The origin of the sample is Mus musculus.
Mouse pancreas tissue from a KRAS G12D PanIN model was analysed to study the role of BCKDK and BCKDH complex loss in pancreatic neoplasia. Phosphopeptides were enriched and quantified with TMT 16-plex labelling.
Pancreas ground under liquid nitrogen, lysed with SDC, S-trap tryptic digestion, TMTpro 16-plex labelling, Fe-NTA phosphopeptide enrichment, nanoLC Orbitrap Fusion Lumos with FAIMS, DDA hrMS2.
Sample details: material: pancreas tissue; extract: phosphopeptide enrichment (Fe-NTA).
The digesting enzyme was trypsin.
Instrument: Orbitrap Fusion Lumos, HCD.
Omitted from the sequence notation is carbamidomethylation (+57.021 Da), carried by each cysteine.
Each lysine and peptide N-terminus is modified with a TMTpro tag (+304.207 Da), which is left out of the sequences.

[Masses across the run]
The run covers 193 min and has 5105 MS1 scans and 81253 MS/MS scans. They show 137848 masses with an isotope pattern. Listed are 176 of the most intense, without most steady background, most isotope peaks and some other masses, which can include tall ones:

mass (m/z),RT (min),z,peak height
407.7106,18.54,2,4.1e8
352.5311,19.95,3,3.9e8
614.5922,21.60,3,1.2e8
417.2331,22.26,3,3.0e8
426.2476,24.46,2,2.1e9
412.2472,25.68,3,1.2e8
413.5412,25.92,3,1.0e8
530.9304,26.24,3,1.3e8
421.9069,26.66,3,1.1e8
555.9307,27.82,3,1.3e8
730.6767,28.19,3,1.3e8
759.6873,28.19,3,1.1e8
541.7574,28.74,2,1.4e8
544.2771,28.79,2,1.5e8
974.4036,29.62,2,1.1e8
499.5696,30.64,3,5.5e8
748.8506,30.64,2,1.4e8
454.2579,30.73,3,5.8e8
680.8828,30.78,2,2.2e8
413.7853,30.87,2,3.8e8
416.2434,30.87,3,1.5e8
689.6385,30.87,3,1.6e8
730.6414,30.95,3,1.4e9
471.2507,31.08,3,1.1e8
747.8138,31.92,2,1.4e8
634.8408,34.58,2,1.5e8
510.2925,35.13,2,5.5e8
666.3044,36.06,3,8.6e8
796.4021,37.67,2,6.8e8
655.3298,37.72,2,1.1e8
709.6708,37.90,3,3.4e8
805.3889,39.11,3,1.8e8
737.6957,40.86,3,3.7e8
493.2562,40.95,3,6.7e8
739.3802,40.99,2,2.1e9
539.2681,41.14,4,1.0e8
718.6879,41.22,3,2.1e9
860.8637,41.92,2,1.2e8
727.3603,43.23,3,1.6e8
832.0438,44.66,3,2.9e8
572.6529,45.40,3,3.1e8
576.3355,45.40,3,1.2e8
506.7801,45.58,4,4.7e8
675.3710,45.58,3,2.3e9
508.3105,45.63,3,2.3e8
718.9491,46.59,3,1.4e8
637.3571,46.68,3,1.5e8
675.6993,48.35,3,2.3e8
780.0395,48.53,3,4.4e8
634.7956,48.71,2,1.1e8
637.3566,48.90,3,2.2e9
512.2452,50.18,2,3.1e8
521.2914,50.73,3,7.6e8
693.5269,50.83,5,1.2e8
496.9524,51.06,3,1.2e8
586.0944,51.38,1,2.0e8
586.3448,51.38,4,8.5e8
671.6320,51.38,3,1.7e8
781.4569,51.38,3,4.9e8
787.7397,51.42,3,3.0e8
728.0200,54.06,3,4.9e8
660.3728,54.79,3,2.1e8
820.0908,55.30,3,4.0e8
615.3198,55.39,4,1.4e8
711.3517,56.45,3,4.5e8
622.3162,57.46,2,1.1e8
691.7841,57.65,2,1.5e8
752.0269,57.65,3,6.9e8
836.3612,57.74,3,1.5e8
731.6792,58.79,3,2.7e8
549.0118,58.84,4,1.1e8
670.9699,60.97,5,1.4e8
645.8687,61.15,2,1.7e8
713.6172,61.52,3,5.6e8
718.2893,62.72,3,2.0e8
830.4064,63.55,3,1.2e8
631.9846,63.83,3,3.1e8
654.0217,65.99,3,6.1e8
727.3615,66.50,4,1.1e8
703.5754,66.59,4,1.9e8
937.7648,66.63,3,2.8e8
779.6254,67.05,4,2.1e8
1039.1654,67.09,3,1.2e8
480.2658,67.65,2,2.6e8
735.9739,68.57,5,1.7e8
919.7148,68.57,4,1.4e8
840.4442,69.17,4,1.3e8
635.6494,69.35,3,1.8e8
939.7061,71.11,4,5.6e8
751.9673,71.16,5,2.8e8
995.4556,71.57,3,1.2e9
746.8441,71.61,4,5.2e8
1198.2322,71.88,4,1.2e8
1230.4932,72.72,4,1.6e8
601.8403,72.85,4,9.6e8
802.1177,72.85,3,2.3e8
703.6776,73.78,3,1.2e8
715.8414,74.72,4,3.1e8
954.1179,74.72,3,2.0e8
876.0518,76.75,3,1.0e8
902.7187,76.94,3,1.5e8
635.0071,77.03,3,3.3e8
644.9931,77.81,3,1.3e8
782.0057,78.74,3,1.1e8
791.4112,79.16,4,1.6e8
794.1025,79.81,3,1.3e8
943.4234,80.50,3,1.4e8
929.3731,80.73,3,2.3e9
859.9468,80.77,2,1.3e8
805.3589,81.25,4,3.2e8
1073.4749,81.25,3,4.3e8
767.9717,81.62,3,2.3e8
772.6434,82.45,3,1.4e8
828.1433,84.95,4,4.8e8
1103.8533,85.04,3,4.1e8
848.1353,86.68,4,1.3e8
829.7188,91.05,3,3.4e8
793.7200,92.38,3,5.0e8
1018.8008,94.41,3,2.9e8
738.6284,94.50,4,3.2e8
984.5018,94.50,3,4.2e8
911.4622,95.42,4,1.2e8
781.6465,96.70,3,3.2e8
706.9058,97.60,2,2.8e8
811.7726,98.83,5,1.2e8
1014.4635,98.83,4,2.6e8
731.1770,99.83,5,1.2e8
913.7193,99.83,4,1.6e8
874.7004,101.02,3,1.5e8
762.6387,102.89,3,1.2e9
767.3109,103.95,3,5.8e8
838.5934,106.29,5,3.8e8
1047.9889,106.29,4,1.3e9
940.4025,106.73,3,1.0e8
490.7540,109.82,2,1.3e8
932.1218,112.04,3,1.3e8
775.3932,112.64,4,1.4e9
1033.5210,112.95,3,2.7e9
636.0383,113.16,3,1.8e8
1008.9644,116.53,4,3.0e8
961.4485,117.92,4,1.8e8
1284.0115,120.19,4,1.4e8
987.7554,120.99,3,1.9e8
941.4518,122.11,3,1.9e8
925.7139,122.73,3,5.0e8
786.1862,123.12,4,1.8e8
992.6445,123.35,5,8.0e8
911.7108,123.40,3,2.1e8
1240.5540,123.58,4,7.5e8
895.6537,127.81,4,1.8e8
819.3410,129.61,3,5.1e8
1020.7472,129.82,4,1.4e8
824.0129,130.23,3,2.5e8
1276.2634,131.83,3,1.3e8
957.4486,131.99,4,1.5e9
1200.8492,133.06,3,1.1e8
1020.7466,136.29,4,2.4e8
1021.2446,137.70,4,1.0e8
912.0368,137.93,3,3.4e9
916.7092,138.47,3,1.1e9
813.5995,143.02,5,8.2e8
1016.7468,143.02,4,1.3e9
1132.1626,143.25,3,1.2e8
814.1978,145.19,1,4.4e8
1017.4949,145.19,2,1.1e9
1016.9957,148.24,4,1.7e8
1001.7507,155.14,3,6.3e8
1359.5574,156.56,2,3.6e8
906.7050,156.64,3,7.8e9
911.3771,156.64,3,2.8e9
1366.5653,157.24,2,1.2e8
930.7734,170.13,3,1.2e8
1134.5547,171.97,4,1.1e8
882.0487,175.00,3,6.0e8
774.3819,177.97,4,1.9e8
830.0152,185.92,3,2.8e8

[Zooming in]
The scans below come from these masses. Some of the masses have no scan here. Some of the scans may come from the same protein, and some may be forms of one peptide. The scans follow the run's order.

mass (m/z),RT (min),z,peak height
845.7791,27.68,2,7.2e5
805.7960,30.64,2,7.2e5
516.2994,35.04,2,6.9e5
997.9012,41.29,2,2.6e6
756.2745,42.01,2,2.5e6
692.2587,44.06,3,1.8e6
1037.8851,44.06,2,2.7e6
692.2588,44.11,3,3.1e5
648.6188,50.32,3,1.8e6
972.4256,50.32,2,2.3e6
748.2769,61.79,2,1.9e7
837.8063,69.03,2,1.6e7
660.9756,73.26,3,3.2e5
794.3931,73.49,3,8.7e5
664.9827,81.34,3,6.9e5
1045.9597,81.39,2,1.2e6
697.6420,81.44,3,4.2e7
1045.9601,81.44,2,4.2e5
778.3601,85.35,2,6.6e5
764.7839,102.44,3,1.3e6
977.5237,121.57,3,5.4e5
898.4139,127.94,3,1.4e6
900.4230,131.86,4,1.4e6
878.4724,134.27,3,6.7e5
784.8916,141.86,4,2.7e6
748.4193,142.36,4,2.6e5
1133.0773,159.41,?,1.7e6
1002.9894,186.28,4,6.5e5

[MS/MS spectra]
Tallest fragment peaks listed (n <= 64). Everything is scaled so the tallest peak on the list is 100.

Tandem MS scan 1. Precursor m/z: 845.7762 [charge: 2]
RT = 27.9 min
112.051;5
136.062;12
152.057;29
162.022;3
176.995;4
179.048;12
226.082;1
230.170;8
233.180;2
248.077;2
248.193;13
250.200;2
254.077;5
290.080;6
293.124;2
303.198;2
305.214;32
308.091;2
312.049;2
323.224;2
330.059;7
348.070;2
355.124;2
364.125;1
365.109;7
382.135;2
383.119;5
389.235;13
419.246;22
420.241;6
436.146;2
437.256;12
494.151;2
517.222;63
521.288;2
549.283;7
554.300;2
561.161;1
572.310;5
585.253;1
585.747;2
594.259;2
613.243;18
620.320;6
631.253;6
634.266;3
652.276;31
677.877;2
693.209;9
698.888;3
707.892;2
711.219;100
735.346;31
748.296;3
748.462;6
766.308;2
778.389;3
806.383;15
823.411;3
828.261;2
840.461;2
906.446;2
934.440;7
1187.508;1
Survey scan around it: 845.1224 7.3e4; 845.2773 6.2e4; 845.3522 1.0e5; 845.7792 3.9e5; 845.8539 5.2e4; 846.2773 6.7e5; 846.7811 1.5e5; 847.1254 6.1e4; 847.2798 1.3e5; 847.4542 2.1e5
Marked peaks: 179.048 is y1 +C, 308.091 is y2 +E, 420.241 is b1 +D, 549.283 is b2 +E, 620.320 is b3 +A, 735.346 is b4 +D, 806.383 is b5 +A, 934.440 is b6 +Q, 290.080 is y2-H2O, 521.288 is a2, 778.389 is a5, 906.446 is a6, 305.214 is cleaved tag
Proposed peptide: DEADAQS(+79.97)S(+79.97)DEC 0.99
From: DNA-directed RNA polymerase II subunit GRINL1A (Polr2m, Q6P6I6)

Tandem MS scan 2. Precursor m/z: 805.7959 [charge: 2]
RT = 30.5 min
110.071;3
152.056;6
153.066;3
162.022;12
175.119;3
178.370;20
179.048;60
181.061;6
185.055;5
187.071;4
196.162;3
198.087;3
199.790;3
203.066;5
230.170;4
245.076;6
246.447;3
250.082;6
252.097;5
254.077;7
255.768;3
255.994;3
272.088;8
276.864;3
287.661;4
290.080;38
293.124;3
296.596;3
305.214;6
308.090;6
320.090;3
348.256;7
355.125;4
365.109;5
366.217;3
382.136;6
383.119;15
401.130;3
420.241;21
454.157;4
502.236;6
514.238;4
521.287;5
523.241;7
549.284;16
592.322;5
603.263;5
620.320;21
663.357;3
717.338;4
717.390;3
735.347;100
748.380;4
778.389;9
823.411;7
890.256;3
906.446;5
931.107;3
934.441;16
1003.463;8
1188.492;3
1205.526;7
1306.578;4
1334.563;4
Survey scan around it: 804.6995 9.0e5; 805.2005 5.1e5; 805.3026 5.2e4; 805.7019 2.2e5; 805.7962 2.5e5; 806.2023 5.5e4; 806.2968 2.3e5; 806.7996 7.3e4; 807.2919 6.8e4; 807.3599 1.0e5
Compared with scan 1, the neutral mass is about 79.96 Da lighter. Shared peaks include scan 1's b1, b2, b3, b4, b6, y1 and y2.
Marked peaks: 179.048 is y1 +C, 308.090 is y2 +E, 420.241 is b1 +D, 549.284 is b2 +E, 620.320 is b3 +A, 735.347 is b4 +D, 934.441 is b6 +AQ, 290.080 is y2-H2O, 717.338 is b4-H2O, 1003.463 is b7-H3PO4, 1205.526 is b9-H3PO4, 1334.563 is b10-H3PO4, 521.287 is a2, 592.322 is a3, 906.446 is a6, 185.055 is internal-SD-H2O, 187.071 is internal-AD, 203.066 is internal-SD, 245.076 is internal-DE, 305.214 is cleaved tag
Proposed peptide: DEADAQS(+79.97)SDEC 0.85 / DEADAQSS(+79.97)DEC 0.10
From: DNA-directed RNA polymerase II subunit GRINL1A (Polr2m, Q6P6I6)

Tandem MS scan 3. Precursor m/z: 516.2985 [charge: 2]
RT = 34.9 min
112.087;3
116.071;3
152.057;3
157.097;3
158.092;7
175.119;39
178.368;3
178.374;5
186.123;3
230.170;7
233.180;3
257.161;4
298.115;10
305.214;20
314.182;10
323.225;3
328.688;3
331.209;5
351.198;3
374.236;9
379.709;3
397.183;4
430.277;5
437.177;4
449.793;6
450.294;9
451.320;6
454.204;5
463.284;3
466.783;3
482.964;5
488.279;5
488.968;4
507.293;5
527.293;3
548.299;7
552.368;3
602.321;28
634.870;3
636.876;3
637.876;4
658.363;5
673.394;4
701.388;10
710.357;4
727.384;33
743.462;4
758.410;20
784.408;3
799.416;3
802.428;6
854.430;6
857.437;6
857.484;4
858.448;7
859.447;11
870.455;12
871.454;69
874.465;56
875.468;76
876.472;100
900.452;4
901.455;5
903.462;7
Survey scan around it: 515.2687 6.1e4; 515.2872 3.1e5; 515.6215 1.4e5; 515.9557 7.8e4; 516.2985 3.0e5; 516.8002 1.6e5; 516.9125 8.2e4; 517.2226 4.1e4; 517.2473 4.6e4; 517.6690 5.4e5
Marked peaks: 175.119 is y1 +R, 331.209 is y3 +GV, 701.388 is b4, 758.410 is b5 +G, 857.484 is b6 +V, 158.092 is y1-NH3, 257.161 is y2-NH3, 314.182 is y3-NH3, 673.394 is a4, 507.293 is precursor-H2O++, 112.087 is Imm-R-NH3, 305.214 is cleaved tag
Proposed peptide: ANNPGVR 0.85 / other 0.15
From: Endonuclease/exonuclease/phosphatase family domain-containing protein 1 (Eepd1, Q3TGW2)

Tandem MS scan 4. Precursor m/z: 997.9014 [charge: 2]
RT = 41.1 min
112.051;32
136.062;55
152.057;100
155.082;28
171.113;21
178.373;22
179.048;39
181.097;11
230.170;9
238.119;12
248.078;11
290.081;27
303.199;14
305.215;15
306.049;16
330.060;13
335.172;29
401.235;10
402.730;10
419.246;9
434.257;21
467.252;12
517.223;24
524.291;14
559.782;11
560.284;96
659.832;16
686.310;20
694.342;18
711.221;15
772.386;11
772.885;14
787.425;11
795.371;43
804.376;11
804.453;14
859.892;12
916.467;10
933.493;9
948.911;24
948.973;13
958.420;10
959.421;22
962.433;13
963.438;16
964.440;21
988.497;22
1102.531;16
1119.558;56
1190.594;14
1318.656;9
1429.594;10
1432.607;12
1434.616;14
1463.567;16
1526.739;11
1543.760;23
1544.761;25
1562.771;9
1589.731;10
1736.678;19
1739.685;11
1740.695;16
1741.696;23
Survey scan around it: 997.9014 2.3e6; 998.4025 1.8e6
Relative to scan 2, this peptide measures about 384.21 Da heavier. Recurring here: that scan's y1. Moved by the same mass: that scan's b1 to 804.453 (b4 here), b2 to 933.493 (b5 here), b4 to 1119.558 (b7 here), b6 to 1318.656 (b9 here).
Marked peaks: 179.048 is y1 +C, 434.257 is b1 +E, 804.453 is b4 +VRD, 933.493 is b5 +E, 1119.558 is b7 +AD, 560.284 is b7++, 1190.594 is b8 +A, 1318.656 is b9 +Q, 659.832 is b9++, 290.081 is y2-H2O, 1463.567 is y13-H3PO4, 787.425 is b4-NH3, 916.467 is b5-NH3, 1102.531 is b7-NH3, 694.342 is b10-H3PO4++, 1589.731 is b12-H3PO4, 795.371 is b12-H3PO4++, 859.892 is b13-H3PO4++, 948.911 is precursor-H3PO4++, 305.215 is cleaved tag
Proposed peptide: EVRDEADAQS(+79.97)SDEC 0.85 / EVRDEADAQSS(+79.97)DEC 0.10
From: DNA-directed RNA polymerase II subunit GRINL1A (Polr2m, Q6P6I6)

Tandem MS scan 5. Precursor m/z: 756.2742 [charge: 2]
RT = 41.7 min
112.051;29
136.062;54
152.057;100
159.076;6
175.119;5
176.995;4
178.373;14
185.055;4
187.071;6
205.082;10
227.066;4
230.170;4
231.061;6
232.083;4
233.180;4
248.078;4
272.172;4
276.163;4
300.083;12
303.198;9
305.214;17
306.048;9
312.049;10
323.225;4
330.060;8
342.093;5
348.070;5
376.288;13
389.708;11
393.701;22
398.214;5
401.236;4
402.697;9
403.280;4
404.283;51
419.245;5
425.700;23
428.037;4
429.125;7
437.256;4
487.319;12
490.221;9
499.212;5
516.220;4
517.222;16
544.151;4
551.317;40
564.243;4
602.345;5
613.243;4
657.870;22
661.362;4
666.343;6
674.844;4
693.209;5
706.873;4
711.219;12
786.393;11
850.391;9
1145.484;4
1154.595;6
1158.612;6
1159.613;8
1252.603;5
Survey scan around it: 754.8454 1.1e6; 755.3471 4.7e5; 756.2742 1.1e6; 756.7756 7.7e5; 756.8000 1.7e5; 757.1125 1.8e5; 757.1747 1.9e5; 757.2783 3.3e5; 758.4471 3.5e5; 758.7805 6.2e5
Marked peaks: 205.082 is y2 +AD, 404.283 is b1 +V, 551.317 is b2 +M(+15.99), 666.343 is b3 +D, 187.071 is y2-H2O, 487.319 is b2-CH4SO, 602.345 is b3-CH4SO, 850.391 is b5-H3PO4, 376.288 is a1, 305.214 is cleaved tag
Proposed peptide: VM(+15.99)DS(+79.97)DEDDAD 0.99
From: Programmed cell death protein 5 (Pdcd5, P56812)

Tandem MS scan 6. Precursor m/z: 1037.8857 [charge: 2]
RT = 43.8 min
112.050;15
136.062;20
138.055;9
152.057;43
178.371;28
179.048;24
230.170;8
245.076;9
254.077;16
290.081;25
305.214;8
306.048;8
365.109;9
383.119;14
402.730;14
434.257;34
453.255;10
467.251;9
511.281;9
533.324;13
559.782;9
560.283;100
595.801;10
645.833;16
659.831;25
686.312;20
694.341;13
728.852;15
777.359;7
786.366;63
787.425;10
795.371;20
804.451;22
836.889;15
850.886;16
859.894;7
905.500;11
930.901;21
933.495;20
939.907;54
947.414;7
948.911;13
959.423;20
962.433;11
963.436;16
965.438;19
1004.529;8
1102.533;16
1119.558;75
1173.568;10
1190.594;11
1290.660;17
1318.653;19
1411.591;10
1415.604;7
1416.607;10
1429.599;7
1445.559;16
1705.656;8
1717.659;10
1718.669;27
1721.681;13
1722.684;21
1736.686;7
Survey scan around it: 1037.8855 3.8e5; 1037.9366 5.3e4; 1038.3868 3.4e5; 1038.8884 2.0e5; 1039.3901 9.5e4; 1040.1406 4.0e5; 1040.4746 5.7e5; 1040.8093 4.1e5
Compared with scan 4, the neutral mass is about 79.97 Da heavier. Recurring here: that scan's b4, b5, b7, b7++, b8, b9, b9++ and y1.
Marked peaks: 179.048 is y1 +C, 434.257 is b1 +E, 533.324 is b2 +V, 804.451 is b4 +RD, 933.495 is b5 +E, 1004.529 is b6 +A, 1119.558 is b7 +D, 560.283 is b7++, 1190.594 is b8 +A, 595.801 is b8++, 1318.653 is b9 +Q, 659.831 is b9++, 290.081 is y2-H2O, 787.425 is b4-NH3, 1102.533 is b7-NH3, 1173.568 is b8-NH3, 694.341 is b10-H3PO4++, 905.500 is a5, 1290.660 is a9, 305.214 is cleaved tag
Proposed peptide: EVRDEADAQS(+79.97)S(+79.97)DEC 0.99
From: DNA-directed RNA polymerase II subunit GRINL1A (Polr2m, Q6P6I6)

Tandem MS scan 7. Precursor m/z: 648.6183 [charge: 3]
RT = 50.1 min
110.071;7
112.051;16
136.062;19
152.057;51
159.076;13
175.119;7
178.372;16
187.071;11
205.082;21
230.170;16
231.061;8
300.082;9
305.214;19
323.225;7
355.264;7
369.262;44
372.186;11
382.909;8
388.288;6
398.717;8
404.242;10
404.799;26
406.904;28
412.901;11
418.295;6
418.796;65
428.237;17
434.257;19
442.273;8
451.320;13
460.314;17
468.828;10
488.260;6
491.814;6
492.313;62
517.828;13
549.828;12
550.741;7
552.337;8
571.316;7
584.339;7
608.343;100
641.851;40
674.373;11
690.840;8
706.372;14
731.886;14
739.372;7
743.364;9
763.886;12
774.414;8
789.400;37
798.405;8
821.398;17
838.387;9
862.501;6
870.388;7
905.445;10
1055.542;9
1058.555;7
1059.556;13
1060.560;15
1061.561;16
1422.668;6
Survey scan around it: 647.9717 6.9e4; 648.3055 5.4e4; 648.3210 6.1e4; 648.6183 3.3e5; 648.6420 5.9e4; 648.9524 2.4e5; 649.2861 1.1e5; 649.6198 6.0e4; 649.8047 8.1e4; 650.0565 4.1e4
Marked peaks: 205.082 is y2 +AD, 369.262 is b1++ +K, 418.796 is b2++ +V, 492.313 is b3++ +M(+15.99), 549.828 is b4++ +D, 690.840 is b6++ +S(+79.97)D, 870.388 is b9++ +EDD, 187.071 is y2-H2O, 584.339 is b5-H3PO4++, 641.851 is b6-H3PO4++, 706.372 is b7-H3PO4++, 763.886 is b8-H3PO4++, 821.398 is b9-H3PO4++, 305.214 is cleaved tag
Proposed peptide: KVM(+15.99)DS(+79.97)DEDDAD 0.99
From: Programmed cell death protein 5 (Pdcd5, P56812)

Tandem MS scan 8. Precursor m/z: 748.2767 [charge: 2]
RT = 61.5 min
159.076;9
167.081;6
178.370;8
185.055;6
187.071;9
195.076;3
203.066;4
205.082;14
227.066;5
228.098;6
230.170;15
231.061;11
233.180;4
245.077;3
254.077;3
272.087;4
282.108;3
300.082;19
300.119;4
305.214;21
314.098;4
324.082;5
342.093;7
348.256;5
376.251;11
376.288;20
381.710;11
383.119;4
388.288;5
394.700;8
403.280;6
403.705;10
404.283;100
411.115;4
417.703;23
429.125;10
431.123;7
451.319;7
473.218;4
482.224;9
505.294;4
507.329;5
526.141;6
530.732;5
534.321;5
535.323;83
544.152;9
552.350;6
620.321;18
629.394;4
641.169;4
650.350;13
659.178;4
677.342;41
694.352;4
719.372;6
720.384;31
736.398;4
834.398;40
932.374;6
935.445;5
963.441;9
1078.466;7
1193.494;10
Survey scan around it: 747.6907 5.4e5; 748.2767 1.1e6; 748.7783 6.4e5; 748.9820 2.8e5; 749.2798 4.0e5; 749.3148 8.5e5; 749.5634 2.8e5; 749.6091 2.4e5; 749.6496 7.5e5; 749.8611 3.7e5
Compared with scan 5, the neutral mass is about 15.99 Da lighter. Shared peaks include that scan's b1 and y2. Moved by the same mass: scan 5's b2 to 535.323, b3 to 650.350.
Marked peaks: 205.082 is y2 +AD, 404.283 is b1 +V, 535.323 is b2 +M, 650.350 is b3 +D, 932.374 is b5 +S(+79.97)D, 187.071 is y2-H2O, 719.372 is b4-H3PO4, 834.398 is b5-H3PO4, 963.441 is b6-H3PO4, 1078.466 is b7-H3PO4, 1193.494 is b8-H3PO4, 376.288 is a1, 507.329 is a2, 203.066 is internal-DD-CO, 227.066 is internal-DE-H2O, 231.061 is internal-DD, 245.077 is internal-DE, 305.214 is cleaved tag
Proposed peptide: VMDS(+79.97)DEDDAD 0.99
From: Programmed cell death protein 5 (Pdcd5, P56812)

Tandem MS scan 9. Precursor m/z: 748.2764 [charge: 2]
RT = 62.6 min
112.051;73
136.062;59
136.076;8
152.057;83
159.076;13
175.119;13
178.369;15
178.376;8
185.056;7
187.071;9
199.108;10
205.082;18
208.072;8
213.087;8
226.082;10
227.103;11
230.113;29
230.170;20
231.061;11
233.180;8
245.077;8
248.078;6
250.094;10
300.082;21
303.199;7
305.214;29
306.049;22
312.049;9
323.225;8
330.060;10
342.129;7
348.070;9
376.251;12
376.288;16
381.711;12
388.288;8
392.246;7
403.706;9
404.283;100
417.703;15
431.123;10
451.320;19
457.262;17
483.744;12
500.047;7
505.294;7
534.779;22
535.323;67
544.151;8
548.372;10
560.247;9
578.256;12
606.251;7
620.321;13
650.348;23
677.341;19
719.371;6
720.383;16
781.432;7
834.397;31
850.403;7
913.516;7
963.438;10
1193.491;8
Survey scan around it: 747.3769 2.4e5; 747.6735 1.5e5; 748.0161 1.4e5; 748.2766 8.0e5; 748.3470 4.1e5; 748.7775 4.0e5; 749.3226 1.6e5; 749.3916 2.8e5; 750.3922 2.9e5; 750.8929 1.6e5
Same precursor as scan 8. The peaks in common include scan 8's b1, b2, b3 and y2.
Marked peaks: 205.082 is y2 +AD, 404.283 is b1 +V, 535.323 is b2 +M, 650.348 is b3 +D, 187.071 is y2-H2O, 719.371 is b4-H3PO4, 834.397 is b5-H3PO4, 963.438 is b6-H3PO4, 1193.491 is b8-H3PO4, 376.288 is a1, 305.214 is cleaved tag
Proposed peptide: VMDS(+79.97)DEDDAD 0.99
From: Programmed cell death protein 5 (Pdcd5, P56812)

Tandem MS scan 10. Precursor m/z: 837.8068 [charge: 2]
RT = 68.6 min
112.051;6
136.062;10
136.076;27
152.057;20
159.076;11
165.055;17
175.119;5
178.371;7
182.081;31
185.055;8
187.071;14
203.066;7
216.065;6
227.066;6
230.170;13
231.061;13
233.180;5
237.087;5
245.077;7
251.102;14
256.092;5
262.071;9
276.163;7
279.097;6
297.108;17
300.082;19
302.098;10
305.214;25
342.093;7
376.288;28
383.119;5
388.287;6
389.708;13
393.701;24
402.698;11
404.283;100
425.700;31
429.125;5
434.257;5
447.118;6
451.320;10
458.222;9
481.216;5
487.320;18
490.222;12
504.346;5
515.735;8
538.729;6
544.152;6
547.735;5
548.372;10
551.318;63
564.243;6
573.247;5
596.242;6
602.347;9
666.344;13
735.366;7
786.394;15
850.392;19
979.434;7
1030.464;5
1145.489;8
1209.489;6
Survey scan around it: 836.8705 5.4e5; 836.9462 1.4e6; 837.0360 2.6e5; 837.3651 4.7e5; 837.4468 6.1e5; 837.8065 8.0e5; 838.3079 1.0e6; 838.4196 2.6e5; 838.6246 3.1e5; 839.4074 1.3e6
Relative to scan 5, the neutral mass is about 163.07 Da heavier. Recurring here: that scan's b1, b2 and b3.
Marked peaks: 182.081 is y1 +Y, 297.108 is y2 +D, 404.283 is b1 +V, 551.318 is b2 +M(+15.99), 666.344 is b3 +D, 279.097 is y2-H2O, 487.320 is b2-CH4SO, 602.347 is b3-CH4SO, 735.366 is b4-H3PO4, 850.392 is b5-H3PO4, 979.434 is b6-H3PO4, 1209.489 is b8-H3PO4, 376.288 is a1, 302.098 is internal-DDA, 136.076 is Imm-Y, 305.214 is cleaved tag
Proposed peptide: VM(+15.99)DS(+79.97)DEDDADY 0.99
From: Programmed cell death protein 5 (Pdcd5, P56812)

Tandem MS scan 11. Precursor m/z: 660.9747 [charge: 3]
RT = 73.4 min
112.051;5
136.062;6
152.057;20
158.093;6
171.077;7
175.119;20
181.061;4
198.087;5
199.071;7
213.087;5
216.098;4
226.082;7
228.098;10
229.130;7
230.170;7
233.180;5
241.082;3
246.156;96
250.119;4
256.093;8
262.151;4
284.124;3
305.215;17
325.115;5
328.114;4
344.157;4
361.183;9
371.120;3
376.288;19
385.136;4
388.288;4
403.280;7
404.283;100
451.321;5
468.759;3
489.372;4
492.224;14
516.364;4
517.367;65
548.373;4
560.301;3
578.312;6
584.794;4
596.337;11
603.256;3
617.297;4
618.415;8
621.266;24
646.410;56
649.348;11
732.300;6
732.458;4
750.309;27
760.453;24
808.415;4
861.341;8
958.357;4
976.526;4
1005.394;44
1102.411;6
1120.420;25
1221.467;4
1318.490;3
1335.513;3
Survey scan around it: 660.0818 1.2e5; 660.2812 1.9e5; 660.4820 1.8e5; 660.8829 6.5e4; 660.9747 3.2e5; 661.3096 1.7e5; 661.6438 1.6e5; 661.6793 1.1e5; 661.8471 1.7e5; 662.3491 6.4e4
Marked peaks: 175.119 is y1 +R, 246.156 is y2 +A, 361.183 is y3 +D, 492.224 is y4 +M, 621.266 is y5 +E, 750.309 is y6 +E, 1005.394 is y9 +GS(-18.01)E, 1120.420 is y10 +D, 1221.467 is y11 +T, 1335.513 is y12 +N, 404.283 is b1 +V, 517.367 is b2 +I, 646.410 is b3 +E, 760.453 is b4 +N, 976.526 is b6 +TD, 158.093 is y1-NH3, 229.130 is y2-NH3, 344.157 is y3-NH3, 603.256 is y5-H2O, 732.300 is y6-H2O, 861.341 is y7-H2O, 1102.411 is y10-H2O, 1318.490 is y12-NH3, 376.288 is a1, 489.372 is a2, 618.415 is a3, 732.458 is a4, 171.077 is internal-S(-18.01)E-CO, 181.061 is internal-S(-18.01)E-H2O, 198.087 is internal-NT-H2O, 199.071 is internal-S(-18.01)E, 216.098 is internal-NT, 256.093 is internal-GS(-18.01)E, 328.114 is internal-S(-18.01)EE, 371.120 is internal-DGS(-18.01)E, 385.136 is internal-GS(-18.01)EE, 305.215 is cleaved tag
Proposed peptide: VIENTDGS(-18.01)EEEMDAR 0.70 / VIENTDGSE(-18.01)EEMDAR 0.20
From: Myosin-11 (Myh11, O08638)

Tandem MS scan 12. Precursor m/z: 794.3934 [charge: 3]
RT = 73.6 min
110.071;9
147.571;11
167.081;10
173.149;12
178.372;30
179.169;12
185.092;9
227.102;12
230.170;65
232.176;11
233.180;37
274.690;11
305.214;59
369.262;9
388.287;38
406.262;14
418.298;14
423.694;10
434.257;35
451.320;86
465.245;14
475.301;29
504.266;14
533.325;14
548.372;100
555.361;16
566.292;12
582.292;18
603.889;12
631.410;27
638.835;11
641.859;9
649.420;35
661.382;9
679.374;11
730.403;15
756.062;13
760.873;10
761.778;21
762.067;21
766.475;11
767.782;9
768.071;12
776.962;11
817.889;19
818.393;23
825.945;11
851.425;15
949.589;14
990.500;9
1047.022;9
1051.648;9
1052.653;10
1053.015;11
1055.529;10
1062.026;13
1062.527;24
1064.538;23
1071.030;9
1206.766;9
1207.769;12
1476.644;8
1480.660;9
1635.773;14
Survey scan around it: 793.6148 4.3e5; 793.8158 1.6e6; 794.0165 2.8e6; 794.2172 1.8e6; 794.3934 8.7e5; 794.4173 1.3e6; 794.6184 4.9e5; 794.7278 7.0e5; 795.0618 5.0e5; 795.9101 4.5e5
Marked peaks: 451.320 is y1 +K, 548.372 is y2 +P, 274.690 is y2++, 649.420 is y3 +T, 465.245 is b1 +C, 566.292 is b2 +T, 679.374 is b3 +L, 851.425 is b5 +GD, 504.266 is b6++ +R, 631.410 is y3-H2O, 990.500 is b6-NH3, 582.292 is b8-H3PO4++, 638.835 is b9-H3PO4++, 817.889 is b12-H3PO4++, 305.214 is cleaved tag, 818.393 is b12-H3PO4++ 13C
Proposed peptide: CTLGDRSS(+79.97)LENDTPK 0.55 / CTLGDRS(+79.97)SLENDTPK 0.40 / CTLGDRSSLENDT(+79.97)PK 0.05
From: Raftlin (Rftn1, Q6A0D4)

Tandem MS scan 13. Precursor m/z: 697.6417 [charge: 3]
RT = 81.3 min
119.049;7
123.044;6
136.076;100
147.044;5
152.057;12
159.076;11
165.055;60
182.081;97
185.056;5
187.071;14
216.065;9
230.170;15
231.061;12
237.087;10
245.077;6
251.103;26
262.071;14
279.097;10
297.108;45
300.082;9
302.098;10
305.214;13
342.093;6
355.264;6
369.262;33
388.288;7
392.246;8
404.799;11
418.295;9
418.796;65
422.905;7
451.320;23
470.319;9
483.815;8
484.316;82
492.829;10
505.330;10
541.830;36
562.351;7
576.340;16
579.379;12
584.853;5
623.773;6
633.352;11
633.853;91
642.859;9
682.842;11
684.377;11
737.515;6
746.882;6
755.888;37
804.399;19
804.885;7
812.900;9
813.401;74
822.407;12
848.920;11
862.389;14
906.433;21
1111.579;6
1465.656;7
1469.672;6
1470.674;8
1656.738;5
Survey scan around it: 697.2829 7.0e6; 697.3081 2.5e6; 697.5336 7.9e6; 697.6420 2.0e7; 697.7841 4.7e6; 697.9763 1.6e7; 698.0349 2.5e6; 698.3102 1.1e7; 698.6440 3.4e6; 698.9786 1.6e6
Marked peaks: 182.081 is y1 +Y, 297.108 is y2 +D, 737.515 is b1 +K, 369.262 is b1++, 418.796 is b2++ +V, 484.316 is b3++ +M, 541.830 is b4++ +D, 682.842 is b6++ +S(+79.97)D, 862.389 is b9++ +EDD, 279.097 is y2-H2O, 576.340 is b5-H3PO4++, 633.853 is b6-H3PO4++, 755.888 is b8-H3PO4++, 813.401 is b9-H3PO4++, 848.920 is b10-H3PO4++, 906.433 is b11-H3PO4++, 159.076 is internal-DA-CO, 187.071 is internal-DA, 231.061 is internal-DD, 245.077 is internal-DE, 302.098 is internal-DDA, 136.076 is Imm-Y, 305.214 is cleaved tag
Proposed peptide: KVMDS(+79.97)DEDDADY 0.99
From: Programmed cell death protein 5 (Pdcd5, P56812)

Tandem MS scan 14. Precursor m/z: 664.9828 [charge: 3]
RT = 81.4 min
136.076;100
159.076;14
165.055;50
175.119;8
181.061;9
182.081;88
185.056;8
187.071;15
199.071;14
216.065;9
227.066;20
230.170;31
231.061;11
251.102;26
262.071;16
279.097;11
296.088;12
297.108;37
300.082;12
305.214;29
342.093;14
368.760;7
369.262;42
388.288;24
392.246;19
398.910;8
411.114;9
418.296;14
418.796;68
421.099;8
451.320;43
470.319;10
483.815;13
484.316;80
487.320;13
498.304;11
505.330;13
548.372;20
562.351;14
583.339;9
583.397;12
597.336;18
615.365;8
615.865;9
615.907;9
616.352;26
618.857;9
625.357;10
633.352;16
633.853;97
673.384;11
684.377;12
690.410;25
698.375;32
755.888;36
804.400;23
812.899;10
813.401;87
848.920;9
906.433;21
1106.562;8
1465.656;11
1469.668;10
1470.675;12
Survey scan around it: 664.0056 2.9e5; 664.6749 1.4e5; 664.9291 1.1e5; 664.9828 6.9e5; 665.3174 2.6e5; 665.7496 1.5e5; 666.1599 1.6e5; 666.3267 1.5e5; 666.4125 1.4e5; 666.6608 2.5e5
Relative to scan 13, this peptide measures about 97.98 Da lighter. The peaks in common include scan 13's b1++, b2++, b3++, y1 and y2. Shifted by that mass, divided by the ion's charge: that scan's b6++ to 633.853, b9++ to 813.401.
Marked peaks: 182.081 is y1 +Y, 297.108 is y2 +D, 369.262 is b1++ +K, 418.796 is b2++ +V, 484.316 is b3++ +M, 633.853 is b6++ +DS(-18.01)D, 698.375 is b7++ +E, 755.888 is b8++ +D, 813.401 is b9++ +D, 848.920 is b10++ +A, 906.433 is b11++ +D, 279.097 is y2-H2O, 804.400 is b9-H2O++, 159.076 is internal-DA-CO, 185.056 is internal-DS(-18.01), 187.071 is internal-DA, 231.061 is internal-DD, 300.082 is internal-DS(-18.01)D, 136.076 is Imm-Y, 305.214 is cleaved tag
Proposed peptide: KVMDS(-18.01)DEDDADY 0.75 / KVMDSD(-18.01)EDDADY 0.05 / KVMD(-18.01)SDEDDADY 0.05
From: Programmed cell death protein 5 (Pdcd5, P56812)

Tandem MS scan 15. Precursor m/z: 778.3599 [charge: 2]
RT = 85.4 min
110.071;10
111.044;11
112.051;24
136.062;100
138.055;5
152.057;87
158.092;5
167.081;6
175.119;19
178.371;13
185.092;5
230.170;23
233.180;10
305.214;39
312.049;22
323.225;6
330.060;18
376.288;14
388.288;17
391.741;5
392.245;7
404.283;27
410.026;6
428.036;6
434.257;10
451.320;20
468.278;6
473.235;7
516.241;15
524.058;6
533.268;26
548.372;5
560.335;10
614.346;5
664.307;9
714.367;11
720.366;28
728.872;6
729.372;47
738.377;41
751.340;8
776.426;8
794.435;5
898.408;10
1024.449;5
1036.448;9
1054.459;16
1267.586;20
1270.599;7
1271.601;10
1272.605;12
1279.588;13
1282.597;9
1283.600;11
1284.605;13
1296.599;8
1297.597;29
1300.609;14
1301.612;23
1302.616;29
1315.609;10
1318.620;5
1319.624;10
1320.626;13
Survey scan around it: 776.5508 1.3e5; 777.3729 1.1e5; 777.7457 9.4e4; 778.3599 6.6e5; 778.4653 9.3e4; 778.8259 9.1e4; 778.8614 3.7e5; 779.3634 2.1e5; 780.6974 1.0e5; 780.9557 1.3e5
Marked peaks: 175.119 is y1 +R, 533.268 is y5, 664.307 is y6 +M, 751.340 is y7 +S, 898.408 is y8 +F, 404.283 is b1 +V, 158.092 is y1-NH3, 516.241 is y5-NH3, 1054.459 is y10-H3PO4, 560.335 is b3-H3PO4, 794.435 is b5-H3PO4, 376.288 is a1, 729.372 is precursor-H3PO4++, 305.214 is cleaved tag
Proposed peptide: VSS(+79.97)FSMPSSSR 0.70 / VS(+79.97)SFSMPSSSR 0.30
From: Inositol 1,4,5-trisphosphate-gated calcium channel ITPR3 (Itpr3, P70227)

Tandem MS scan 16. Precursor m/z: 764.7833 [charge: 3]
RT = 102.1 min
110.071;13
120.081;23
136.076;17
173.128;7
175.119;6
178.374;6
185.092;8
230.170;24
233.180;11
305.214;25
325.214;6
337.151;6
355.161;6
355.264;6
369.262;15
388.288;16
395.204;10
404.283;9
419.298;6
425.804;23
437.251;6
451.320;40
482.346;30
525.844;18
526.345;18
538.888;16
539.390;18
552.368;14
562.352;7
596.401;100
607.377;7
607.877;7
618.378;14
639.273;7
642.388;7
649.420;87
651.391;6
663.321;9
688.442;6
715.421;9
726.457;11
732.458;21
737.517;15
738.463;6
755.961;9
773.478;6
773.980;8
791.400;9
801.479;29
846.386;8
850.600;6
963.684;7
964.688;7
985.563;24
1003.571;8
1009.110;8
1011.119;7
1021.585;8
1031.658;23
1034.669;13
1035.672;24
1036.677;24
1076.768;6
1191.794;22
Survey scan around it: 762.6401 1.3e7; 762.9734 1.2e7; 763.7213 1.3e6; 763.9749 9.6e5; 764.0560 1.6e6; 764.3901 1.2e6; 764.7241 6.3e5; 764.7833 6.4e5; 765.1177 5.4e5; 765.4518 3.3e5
Marked peaks: 451.320 is y1 +K, 552.368 is y2 +T, 649.420 is y3 +P, 325.214 is y3++, 737.517 is b1 +K, 369.262 is b1++, 850.600 is b2 +L, 425.804 is b2++, 963.684 is b3 +L, 482.346 is b3++, 1076.768 is b4 +L, 538.888 is b4++, 1191.794 is b5 +D, 596.401 is b5++, 688.442 is b7++ +PS, 732.458 is y4-H3PO4, 1003.571 is y7-H3PO4, 773.478 is b9-H3PO4++, 185.092 is internal-PS, 305.214 is cleaved tag, 539.390 is b4++ 13C, 773.980 is b9-H3PO4++ 13C, 964.688 is b3 13C
Proposed peptide: KLLLDPSST(+79.97)PTK 0.90 / KLLLDPSS(+79.97)TPTK 0.10
From: Ragulator complex protein LAMTOR1 (Lamtor1, Q9CQ22)

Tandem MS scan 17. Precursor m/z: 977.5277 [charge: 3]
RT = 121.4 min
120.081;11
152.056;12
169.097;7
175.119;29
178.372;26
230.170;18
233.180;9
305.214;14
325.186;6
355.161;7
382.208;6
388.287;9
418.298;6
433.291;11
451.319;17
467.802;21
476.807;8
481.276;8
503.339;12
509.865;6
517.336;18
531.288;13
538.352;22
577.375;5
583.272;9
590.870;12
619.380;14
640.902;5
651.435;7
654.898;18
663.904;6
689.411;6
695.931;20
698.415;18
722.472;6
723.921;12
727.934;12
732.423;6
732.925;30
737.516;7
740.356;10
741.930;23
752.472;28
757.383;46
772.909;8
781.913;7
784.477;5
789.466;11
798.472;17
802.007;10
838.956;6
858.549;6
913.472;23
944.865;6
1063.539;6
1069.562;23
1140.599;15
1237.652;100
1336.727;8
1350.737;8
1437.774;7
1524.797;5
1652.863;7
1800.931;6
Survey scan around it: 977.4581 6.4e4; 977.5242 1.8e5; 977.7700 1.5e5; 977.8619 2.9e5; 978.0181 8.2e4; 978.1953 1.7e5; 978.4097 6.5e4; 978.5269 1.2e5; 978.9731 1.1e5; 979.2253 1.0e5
Marked peaks: 175.119 is y1 +R, 531.288 is y4 +QLD, 757.383 is y6 +PE, 913.472 is y8 +GV, 1069.562 is y10 +GV, 1140.599 is y11 +A, 1237.652 is y12 +P, 1350.737 is y13 +L, 1437.774 is y14 +S, 1524.797 is y15 +S, 1652.863 is y17 +GA, 737.516 is b1 +K, 433.291 is b2++ +Q, 740.356 is y6-NH3, 467.802 is b3-H3PO4++, 517.336 is b4-H3PO4++, 590.870 is b5-H3PO4++, 619.380 is b6-H3PO4++, 654.898 is b7-H3PO4++, 698.415 is b8-H3PO4++, 741.930 is b9-H3PO4++, 781.913 is b9-H2O++, 798.472 is b10-H3PO4++, 838.956 is b10-NH3++, 944.865 is precursor-H3PO4+++, 169.097 is internal-PA, 325.186 is internal-PAGV, 355.161 is internal-PEQ, 382.208 is internal-PAGVG, 481.276 is internal-PAGVGV, 583.272 is internal-PEQLD, 120.081 is Imm-F, 305.214 is cleaved tag
Proposed peptide: KQS(+79.97)VFGASSLPAGVGVPEQLDR 0.99
From: Inositol 1,4,5-trisphosphate-gated calcium channel ITPR3 (Itpr3, P70227)

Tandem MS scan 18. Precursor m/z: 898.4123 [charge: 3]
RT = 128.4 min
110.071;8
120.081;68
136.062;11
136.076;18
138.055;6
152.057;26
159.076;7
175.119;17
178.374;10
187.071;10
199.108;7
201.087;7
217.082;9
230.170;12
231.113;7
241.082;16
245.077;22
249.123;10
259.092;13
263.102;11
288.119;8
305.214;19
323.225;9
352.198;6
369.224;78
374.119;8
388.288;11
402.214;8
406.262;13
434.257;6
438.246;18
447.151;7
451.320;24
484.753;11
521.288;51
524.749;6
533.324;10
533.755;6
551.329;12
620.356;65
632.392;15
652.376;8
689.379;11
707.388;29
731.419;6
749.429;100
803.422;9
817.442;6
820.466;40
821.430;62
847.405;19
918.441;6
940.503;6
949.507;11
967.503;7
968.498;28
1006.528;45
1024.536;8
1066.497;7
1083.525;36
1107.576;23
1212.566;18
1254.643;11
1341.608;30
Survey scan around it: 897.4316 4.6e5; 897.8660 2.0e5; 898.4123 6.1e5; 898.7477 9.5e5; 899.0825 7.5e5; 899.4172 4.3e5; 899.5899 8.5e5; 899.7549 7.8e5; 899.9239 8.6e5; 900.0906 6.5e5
Marked peaks: 175.119 is y1 +R, 369.224 is y3 +PP, 847.405 is y7, 918.441 is y8 +A, 406.262 is b1 +T, 521.288 is b2 +D, 620.356 is b3 +V, 707.388 is b4 +S, 821.430 is b5 +N, 968.498 is b6 +F, 1083.525 is b7 +D, 1212.566 is b8 +E, 1341.608 is b9 +E, 352.198 is y3-NH3, 438.246 is y4-H3PO4, 551.329 is y5-H3PO4, 652.376 is y6-H3PO4, 749.429 is y7-H3PO4, 820.466 is y8-H3PO4, 949.507 is y9-H3PO4, 1006.528 is y10-H3PO4, 1107.576 is y11-H3PO4, 1254.643 is y12-H3PO4, 689.379 is b4-H2O, 803.422 is b5-H2O, 1066.497 is b7-NH3, 940.503 is a6, 159.076 is internal-TG, 187.071 is internal-GE, 199.108 is internal-PT, 201.087 is internal-EA, 217.082 is internal-DE-CO, 231.113 is internal-FT-H2O, 241.082 is internal-EE-H2O, 245.077 is internal-DE, 249.123 is internal-FT, 259.092 is internal-EE, 263.102 is internal-FD, 288.119 is internal-TGE, 374.119 is internal-DEE, 120.081 is Imm-F, 305.214 is cleaved tag
Proposed peptide: TDVSNFDEEFTGEAPTLS(+79.97)PPR 0.99
From: Serine/threonine-protein kinase N1 (Pkn1, P70268)

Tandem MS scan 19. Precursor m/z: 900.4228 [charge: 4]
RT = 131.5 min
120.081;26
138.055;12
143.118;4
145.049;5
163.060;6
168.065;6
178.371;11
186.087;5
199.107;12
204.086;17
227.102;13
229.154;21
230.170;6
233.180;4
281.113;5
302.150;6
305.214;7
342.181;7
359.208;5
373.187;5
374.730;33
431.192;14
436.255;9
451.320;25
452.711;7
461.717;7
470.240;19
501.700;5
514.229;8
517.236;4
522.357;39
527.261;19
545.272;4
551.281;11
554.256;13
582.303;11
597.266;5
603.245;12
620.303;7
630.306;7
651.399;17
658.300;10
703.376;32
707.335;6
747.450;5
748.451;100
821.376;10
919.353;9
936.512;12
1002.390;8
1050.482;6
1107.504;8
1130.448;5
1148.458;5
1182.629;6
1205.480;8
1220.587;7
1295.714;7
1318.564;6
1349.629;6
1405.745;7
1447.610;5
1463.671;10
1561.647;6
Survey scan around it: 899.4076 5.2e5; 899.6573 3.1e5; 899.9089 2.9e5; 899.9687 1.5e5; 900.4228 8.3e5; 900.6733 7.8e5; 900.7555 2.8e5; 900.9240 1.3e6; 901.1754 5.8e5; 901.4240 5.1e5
Marked peaks: 451.320 is y1 +K, 522.357 is y2 +A, 651.399 is y3 +E, 748.451 is y4 +P, 374.730 is y4++, 936.512 is y6 +GM, 1405.745 is y10, 703.376 is y10++, 436.255 is b1 +M, 551.281 is b2 +D, 919.353 is b5 +S(+79.97)SN, 1148.458 is b7 +TQ, 1205.480 is b8 +G, 1318.564 is b9 +I, 1447.610 is b10 +E, 1561.647 is b11 +N, 620.303 is b3-H3PO4, 707.335 is b4-H3PO4, 821.376 is b5-H3PO4, 1002.390 is b6-H2O, 1050.482 is b7-H3PO4, 1130.448 is b7-H2O, 1107.504 is b8-H3PO4, 1220.587 is b9-H3PO4, 1349.629 is b10-H3PO4, 1463.671 is b11-H3PO4, 186.087 is internal-QG, 199.107 is internal-TP, 227.102 is internal-PE, 302.150 is internal-PGF, 342.181 is internal-PPF, 373.187 is internal-PFQ, 431.192 is internal-PGFE, 470.240 is internal-PPFQ, 527.261 is internal-PPFQG, 658.300 is internal-PPFQGM, 120.081 is Imm-F, 305.214 is cleaved tag
Proposed peptide: MDS(+79.97)SNTQGIENPGFETTPPFQGMPEAK 0.75 / MDSS(+79.97)NTQGIENPGFETTPPFQGMPEAK 0.25
From: V-set immunoregulatory receptor (Vsir, A0A171EBK7)

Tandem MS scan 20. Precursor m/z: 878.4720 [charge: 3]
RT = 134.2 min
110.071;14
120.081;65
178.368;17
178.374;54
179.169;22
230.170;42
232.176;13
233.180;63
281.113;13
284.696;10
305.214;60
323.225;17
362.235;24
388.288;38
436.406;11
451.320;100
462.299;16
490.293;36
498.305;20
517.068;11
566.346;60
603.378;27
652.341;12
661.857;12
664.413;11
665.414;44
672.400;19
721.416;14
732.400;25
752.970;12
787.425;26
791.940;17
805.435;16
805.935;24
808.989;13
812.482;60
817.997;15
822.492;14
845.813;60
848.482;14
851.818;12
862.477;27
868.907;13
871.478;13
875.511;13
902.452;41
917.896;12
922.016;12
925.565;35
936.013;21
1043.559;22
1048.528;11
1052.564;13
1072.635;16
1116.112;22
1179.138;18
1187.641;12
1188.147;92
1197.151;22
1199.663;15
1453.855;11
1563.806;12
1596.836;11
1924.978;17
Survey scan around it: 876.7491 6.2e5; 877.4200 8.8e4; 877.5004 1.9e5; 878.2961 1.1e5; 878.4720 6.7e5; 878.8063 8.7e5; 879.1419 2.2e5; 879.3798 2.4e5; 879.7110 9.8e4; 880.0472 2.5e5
Marked peaks: 451.320 is y1 +K, 566.346 is y2 +D, 665.414 is y3 +V, 812.482 is y4 +F, 925.565 is y5 +L, 1072.635 is y6 +F, 752.970 is y7++ +K, 362.235 is b1 +G, 490.293 is b2 +Q, 603.378 is b3 +L, 672.400 is b4-H3PO4, 787.425 is b5-H3PO4, 902.452 is b6-H3PO4, 732.400 is b8-H3PO4++, 805.935 is b9-H3PO4++, 862.477 is b10-H3PO4++, 936.013 is b11-H3PO4++, 462.299 is a2, 845.813 is precursor-H3PO4+++, 120.081 is Imm-F, 305.214 is cleaved tag
Proposed peptide: GQLS(+79.97)DDEKFLFVDK 0.99
From: Myosin-11 (Myh11, O08638)

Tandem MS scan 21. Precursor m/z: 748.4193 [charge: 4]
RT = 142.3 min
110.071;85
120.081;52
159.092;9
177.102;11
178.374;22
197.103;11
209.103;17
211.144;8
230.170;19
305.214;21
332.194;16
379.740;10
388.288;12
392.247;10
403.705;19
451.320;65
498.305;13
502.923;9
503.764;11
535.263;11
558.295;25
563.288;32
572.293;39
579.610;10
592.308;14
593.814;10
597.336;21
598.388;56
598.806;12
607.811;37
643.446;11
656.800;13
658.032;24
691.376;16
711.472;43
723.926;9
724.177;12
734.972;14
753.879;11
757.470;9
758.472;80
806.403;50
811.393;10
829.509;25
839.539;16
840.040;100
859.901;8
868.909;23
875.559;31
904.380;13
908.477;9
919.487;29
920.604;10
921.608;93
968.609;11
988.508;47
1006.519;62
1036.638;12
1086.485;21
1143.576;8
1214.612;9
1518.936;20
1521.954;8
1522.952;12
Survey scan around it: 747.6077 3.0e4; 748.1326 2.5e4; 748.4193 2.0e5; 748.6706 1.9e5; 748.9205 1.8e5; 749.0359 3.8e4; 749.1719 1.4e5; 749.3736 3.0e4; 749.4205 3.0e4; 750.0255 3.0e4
Marked peaks: 451.320 is y1 +K, 598.388 is y2 +F, 711.472 is y3 +L, 921.608 is y5 +PL, 1036.638 is y6 +D, 734.972 is y7++ +K, 840.040 is y9++ +PL, 875.559 is y10++ +A, 392.247 is b1 +S, 904.380 is b5, 656.800 is b9++, 592.308 is b3-H3PO4, 691.376 is b4-H3PO4, 806.403 is b5-H3PO4, 919.487 is b6-H3PO4, 1006.519 is b7-H3PO4, 1086.485 is b7-H2O, 1143.576 is b8-H3PO4, 572.293 is b8-H3PO4++, 1214.612 is b9-H3PO4, 607.811 is b9-H3PO4++, 723.926 is precursor-H3PO4++++, 209.103 is internal-HA, 211.144 is internal-PL, 643.446 is internal-PLK, 758.472 is internal-PLKD, 968.609 is internal-PLKDPL, 110.071 is Imm-H, 120.081 is Imm-F, 305.214 is cleaved tag, 724.177 is precursor-H3PO4++++ 13C
Proposed peptide: SMS(+79.97)VDLSHAPLKDPLLFK 0.90 / S(+79.97)MSVDLSHAPLKDPLLFK 0.05
From: Bridge-like lipid transfer protein family member 3B (Bltp3b, A2RSJ4)

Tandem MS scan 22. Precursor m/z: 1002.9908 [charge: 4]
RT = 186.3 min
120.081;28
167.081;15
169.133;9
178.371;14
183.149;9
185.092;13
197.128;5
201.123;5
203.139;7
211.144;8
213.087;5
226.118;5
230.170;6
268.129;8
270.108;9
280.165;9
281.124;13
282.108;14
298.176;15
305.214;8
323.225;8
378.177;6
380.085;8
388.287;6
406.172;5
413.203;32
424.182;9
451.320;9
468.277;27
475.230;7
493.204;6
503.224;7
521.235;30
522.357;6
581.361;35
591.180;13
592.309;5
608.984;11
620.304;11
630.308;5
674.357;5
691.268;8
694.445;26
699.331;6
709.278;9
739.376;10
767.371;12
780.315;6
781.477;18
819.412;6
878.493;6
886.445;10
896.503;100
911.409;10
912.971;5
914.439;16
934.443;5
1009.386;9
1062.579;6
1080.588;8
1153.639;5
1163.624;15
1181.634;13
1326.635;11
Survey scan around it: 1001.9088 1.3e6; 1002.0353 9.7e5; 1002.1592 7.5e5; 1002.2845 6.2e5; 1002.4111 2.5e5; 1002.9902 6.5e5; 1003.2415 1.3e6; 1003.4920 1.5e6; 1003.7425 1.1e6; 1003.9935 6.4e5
Marked peaks: 203.139 is y2 +AI, 630.308 is y6, 1009.386 is y9 +PDS(+79.97), 468.277 is b1 +Y, 581.361 is b2 +L, 694.445 is b3 +L, 781.477 is b4 +S, 896.503 is b5 +D, 1080.588 is b7 +PS, 1181.634 is b8 +T, 699.331 is y7-H3PO4, 911.409 is y9-H3PO4, 878.493 is b5-H2O, 1062.579 is b7-H2O, 1163.624 is b8-H2O, 1153.639 is a8, 167.081 is internal-PS-H2O, 169.133 is internal-PV-CO, 183.149 is internal-PL-CO, 185.092 is internal-PS, 197.128 is internal-PV, 201.123 is internal-LS, 211.144 is internal-PL, 213.087 is internal-DP, 270.108 is internal-PGD, 280.165 is internal-PLS-H2O, 298.176 is internal-PLS, 380.085 is internal-PDS(+79.97), 413.203 is internal-LSDP, 424.182 is internal-PGPGD, 521.235 is internal-PPGPGD, 591.180 is internal-PDS(+79.97)PN, 120.081 is Imm-F, 305.214 is cleaved tag
Proposed peptide: YLLSDPSTPLSPPGPGDVFFPSLDPVPDS(+79.97)PNSEAI 0.85 / other 0.15
From: V-set immunoregulatory receptor (Vsir, A0A171EBK7)

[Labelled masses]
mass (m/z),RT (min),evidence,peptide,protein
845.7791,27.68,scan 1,DEADAQS(+79.97)S(+79.97)DEC,Polr2m
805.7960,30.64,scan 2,DEADAQS(+79.97)SDEC (site uncertain),Polr2m
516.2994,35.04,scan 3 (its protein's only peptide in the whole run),ANNPGVR,Eepd1 (rests on one peptide)
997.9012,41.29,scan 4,EVRDEADAQS(+79.97)SDEC (site uncertain),Polr2m
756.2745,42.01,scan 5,VM(+15.99)DS(+79.97)DEDDAD,Pdcd5
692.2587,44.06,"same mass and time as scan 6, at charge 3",EVRDEADAQS(+79.97)S(+79.97)DEC,Polr2m
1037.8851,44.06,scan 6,EVRDEADAQS(+79.97)S(+79.97)DEC,Polr2m
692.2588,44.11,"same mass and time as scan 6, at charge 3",EVRDEADAQS(+79.97)S(+79.97)DEC,Polr2m
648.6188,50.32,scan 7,KVM(+15.99)DS(+79.97)DEDDAD,Pdcd5
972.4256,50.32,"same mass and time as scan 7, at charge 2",KVM(+15.99)DS(+79.97)DEDDAD,Pdcd5
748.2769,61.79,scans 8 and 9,VMDS(+79.97)DEDDAD,Pdcd5
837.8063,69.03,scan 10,VM(+15.99)DS(+79.97)DEDDADY,Pdcd5
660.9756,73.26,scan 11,VIENTDGS(-18.01)EEEMDAR (site uncertain),Myh11
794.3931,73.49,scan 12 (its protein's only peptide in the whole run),CTLGDRSS(+79.97)LENDTPK (site uncertain),Rftn1 (rests on one peptide)
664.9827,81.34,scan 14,KVMDS(-18.01)DEDDADY (site uncertain),Pdcd5
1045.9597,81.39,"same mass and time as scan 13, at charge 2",KVMDS(+79.97)DEDDADY,Pdcd5
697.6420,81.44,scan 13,KVMDS(+79.97)DEDDADY,Pdcd5
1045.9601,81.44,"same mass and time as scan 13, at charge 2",KVMDS(+79.97)DEDDADY,Pdcd5
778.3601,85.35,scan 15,VSS(+79.97)FSMPSSSR (site uncertain),Itpr3
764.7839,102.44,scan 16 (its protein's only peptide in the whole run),KLLLDPSST(+79.97)PTK (site uncertain),Lamtor1 (rests on one peptide)
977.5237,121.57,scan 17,KQS(+79.97)VFGASSLPAGVGVPEQLDR,Itpr3
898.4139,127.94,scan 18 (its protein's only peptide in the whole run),TDVSNFDEEFTGEAPTLS(+79.97)PPR,Pkn1 (rests on one peptide)
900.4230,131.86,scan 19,MDS(+79.97)SNTQGIENPGFETTPPFQGMPEAK (site uncertain),Vsir
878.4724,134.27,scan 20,GQLS(+79.97)DDEKFLFVDK,Myh11
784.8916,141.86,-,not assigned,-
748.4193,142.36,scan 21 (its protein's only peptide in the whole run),SMS(+79.97)VDLSHAPLKDPLLFK (site uncertain),Bltp3b (rests on one peptide)
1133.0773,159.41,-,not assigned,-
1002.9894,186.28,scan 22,YLLSDPSTPLSPPGPGDVFFPSLDPVPDS(+79.97)PNSEAI,Vsir

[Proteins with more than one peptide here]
- Scans 1, 2, 4 and 6: 2 peptides of DNA-directed RNA polymerase II subunit GRINL1A (Polr2m, Q6P6I6). These scans cover residues 353-366 of its 366 residues.
- Scans 5, 7, 8, 9, 10, 13 and 14: 4 peptides of Programmed cell death protein 5 (Pdcd5, P56812). These scans cover residues 115-126 of its 126 residues.
- Scans 11 and 20: 2 peptides of Myosin-11 (Myh11, O08638). These scans cover residues 5-18 and 1947-1961 of its 1972 residues.
- Scans 15 and 17: 2 peptides of Inositol 1,4,5-trisphosphate-gated calcium channel ITPR3 (Itpr3, P70227). These scans cover residues 932-953 and 1830-1840 of its 2670 residues.
- Scans 19 and 22: 2 peptides of V-set immunoregulatory receptor (Vsir, A0A171EBK7). These scans cover residues 230-256 and 275-309 of its 309 residues.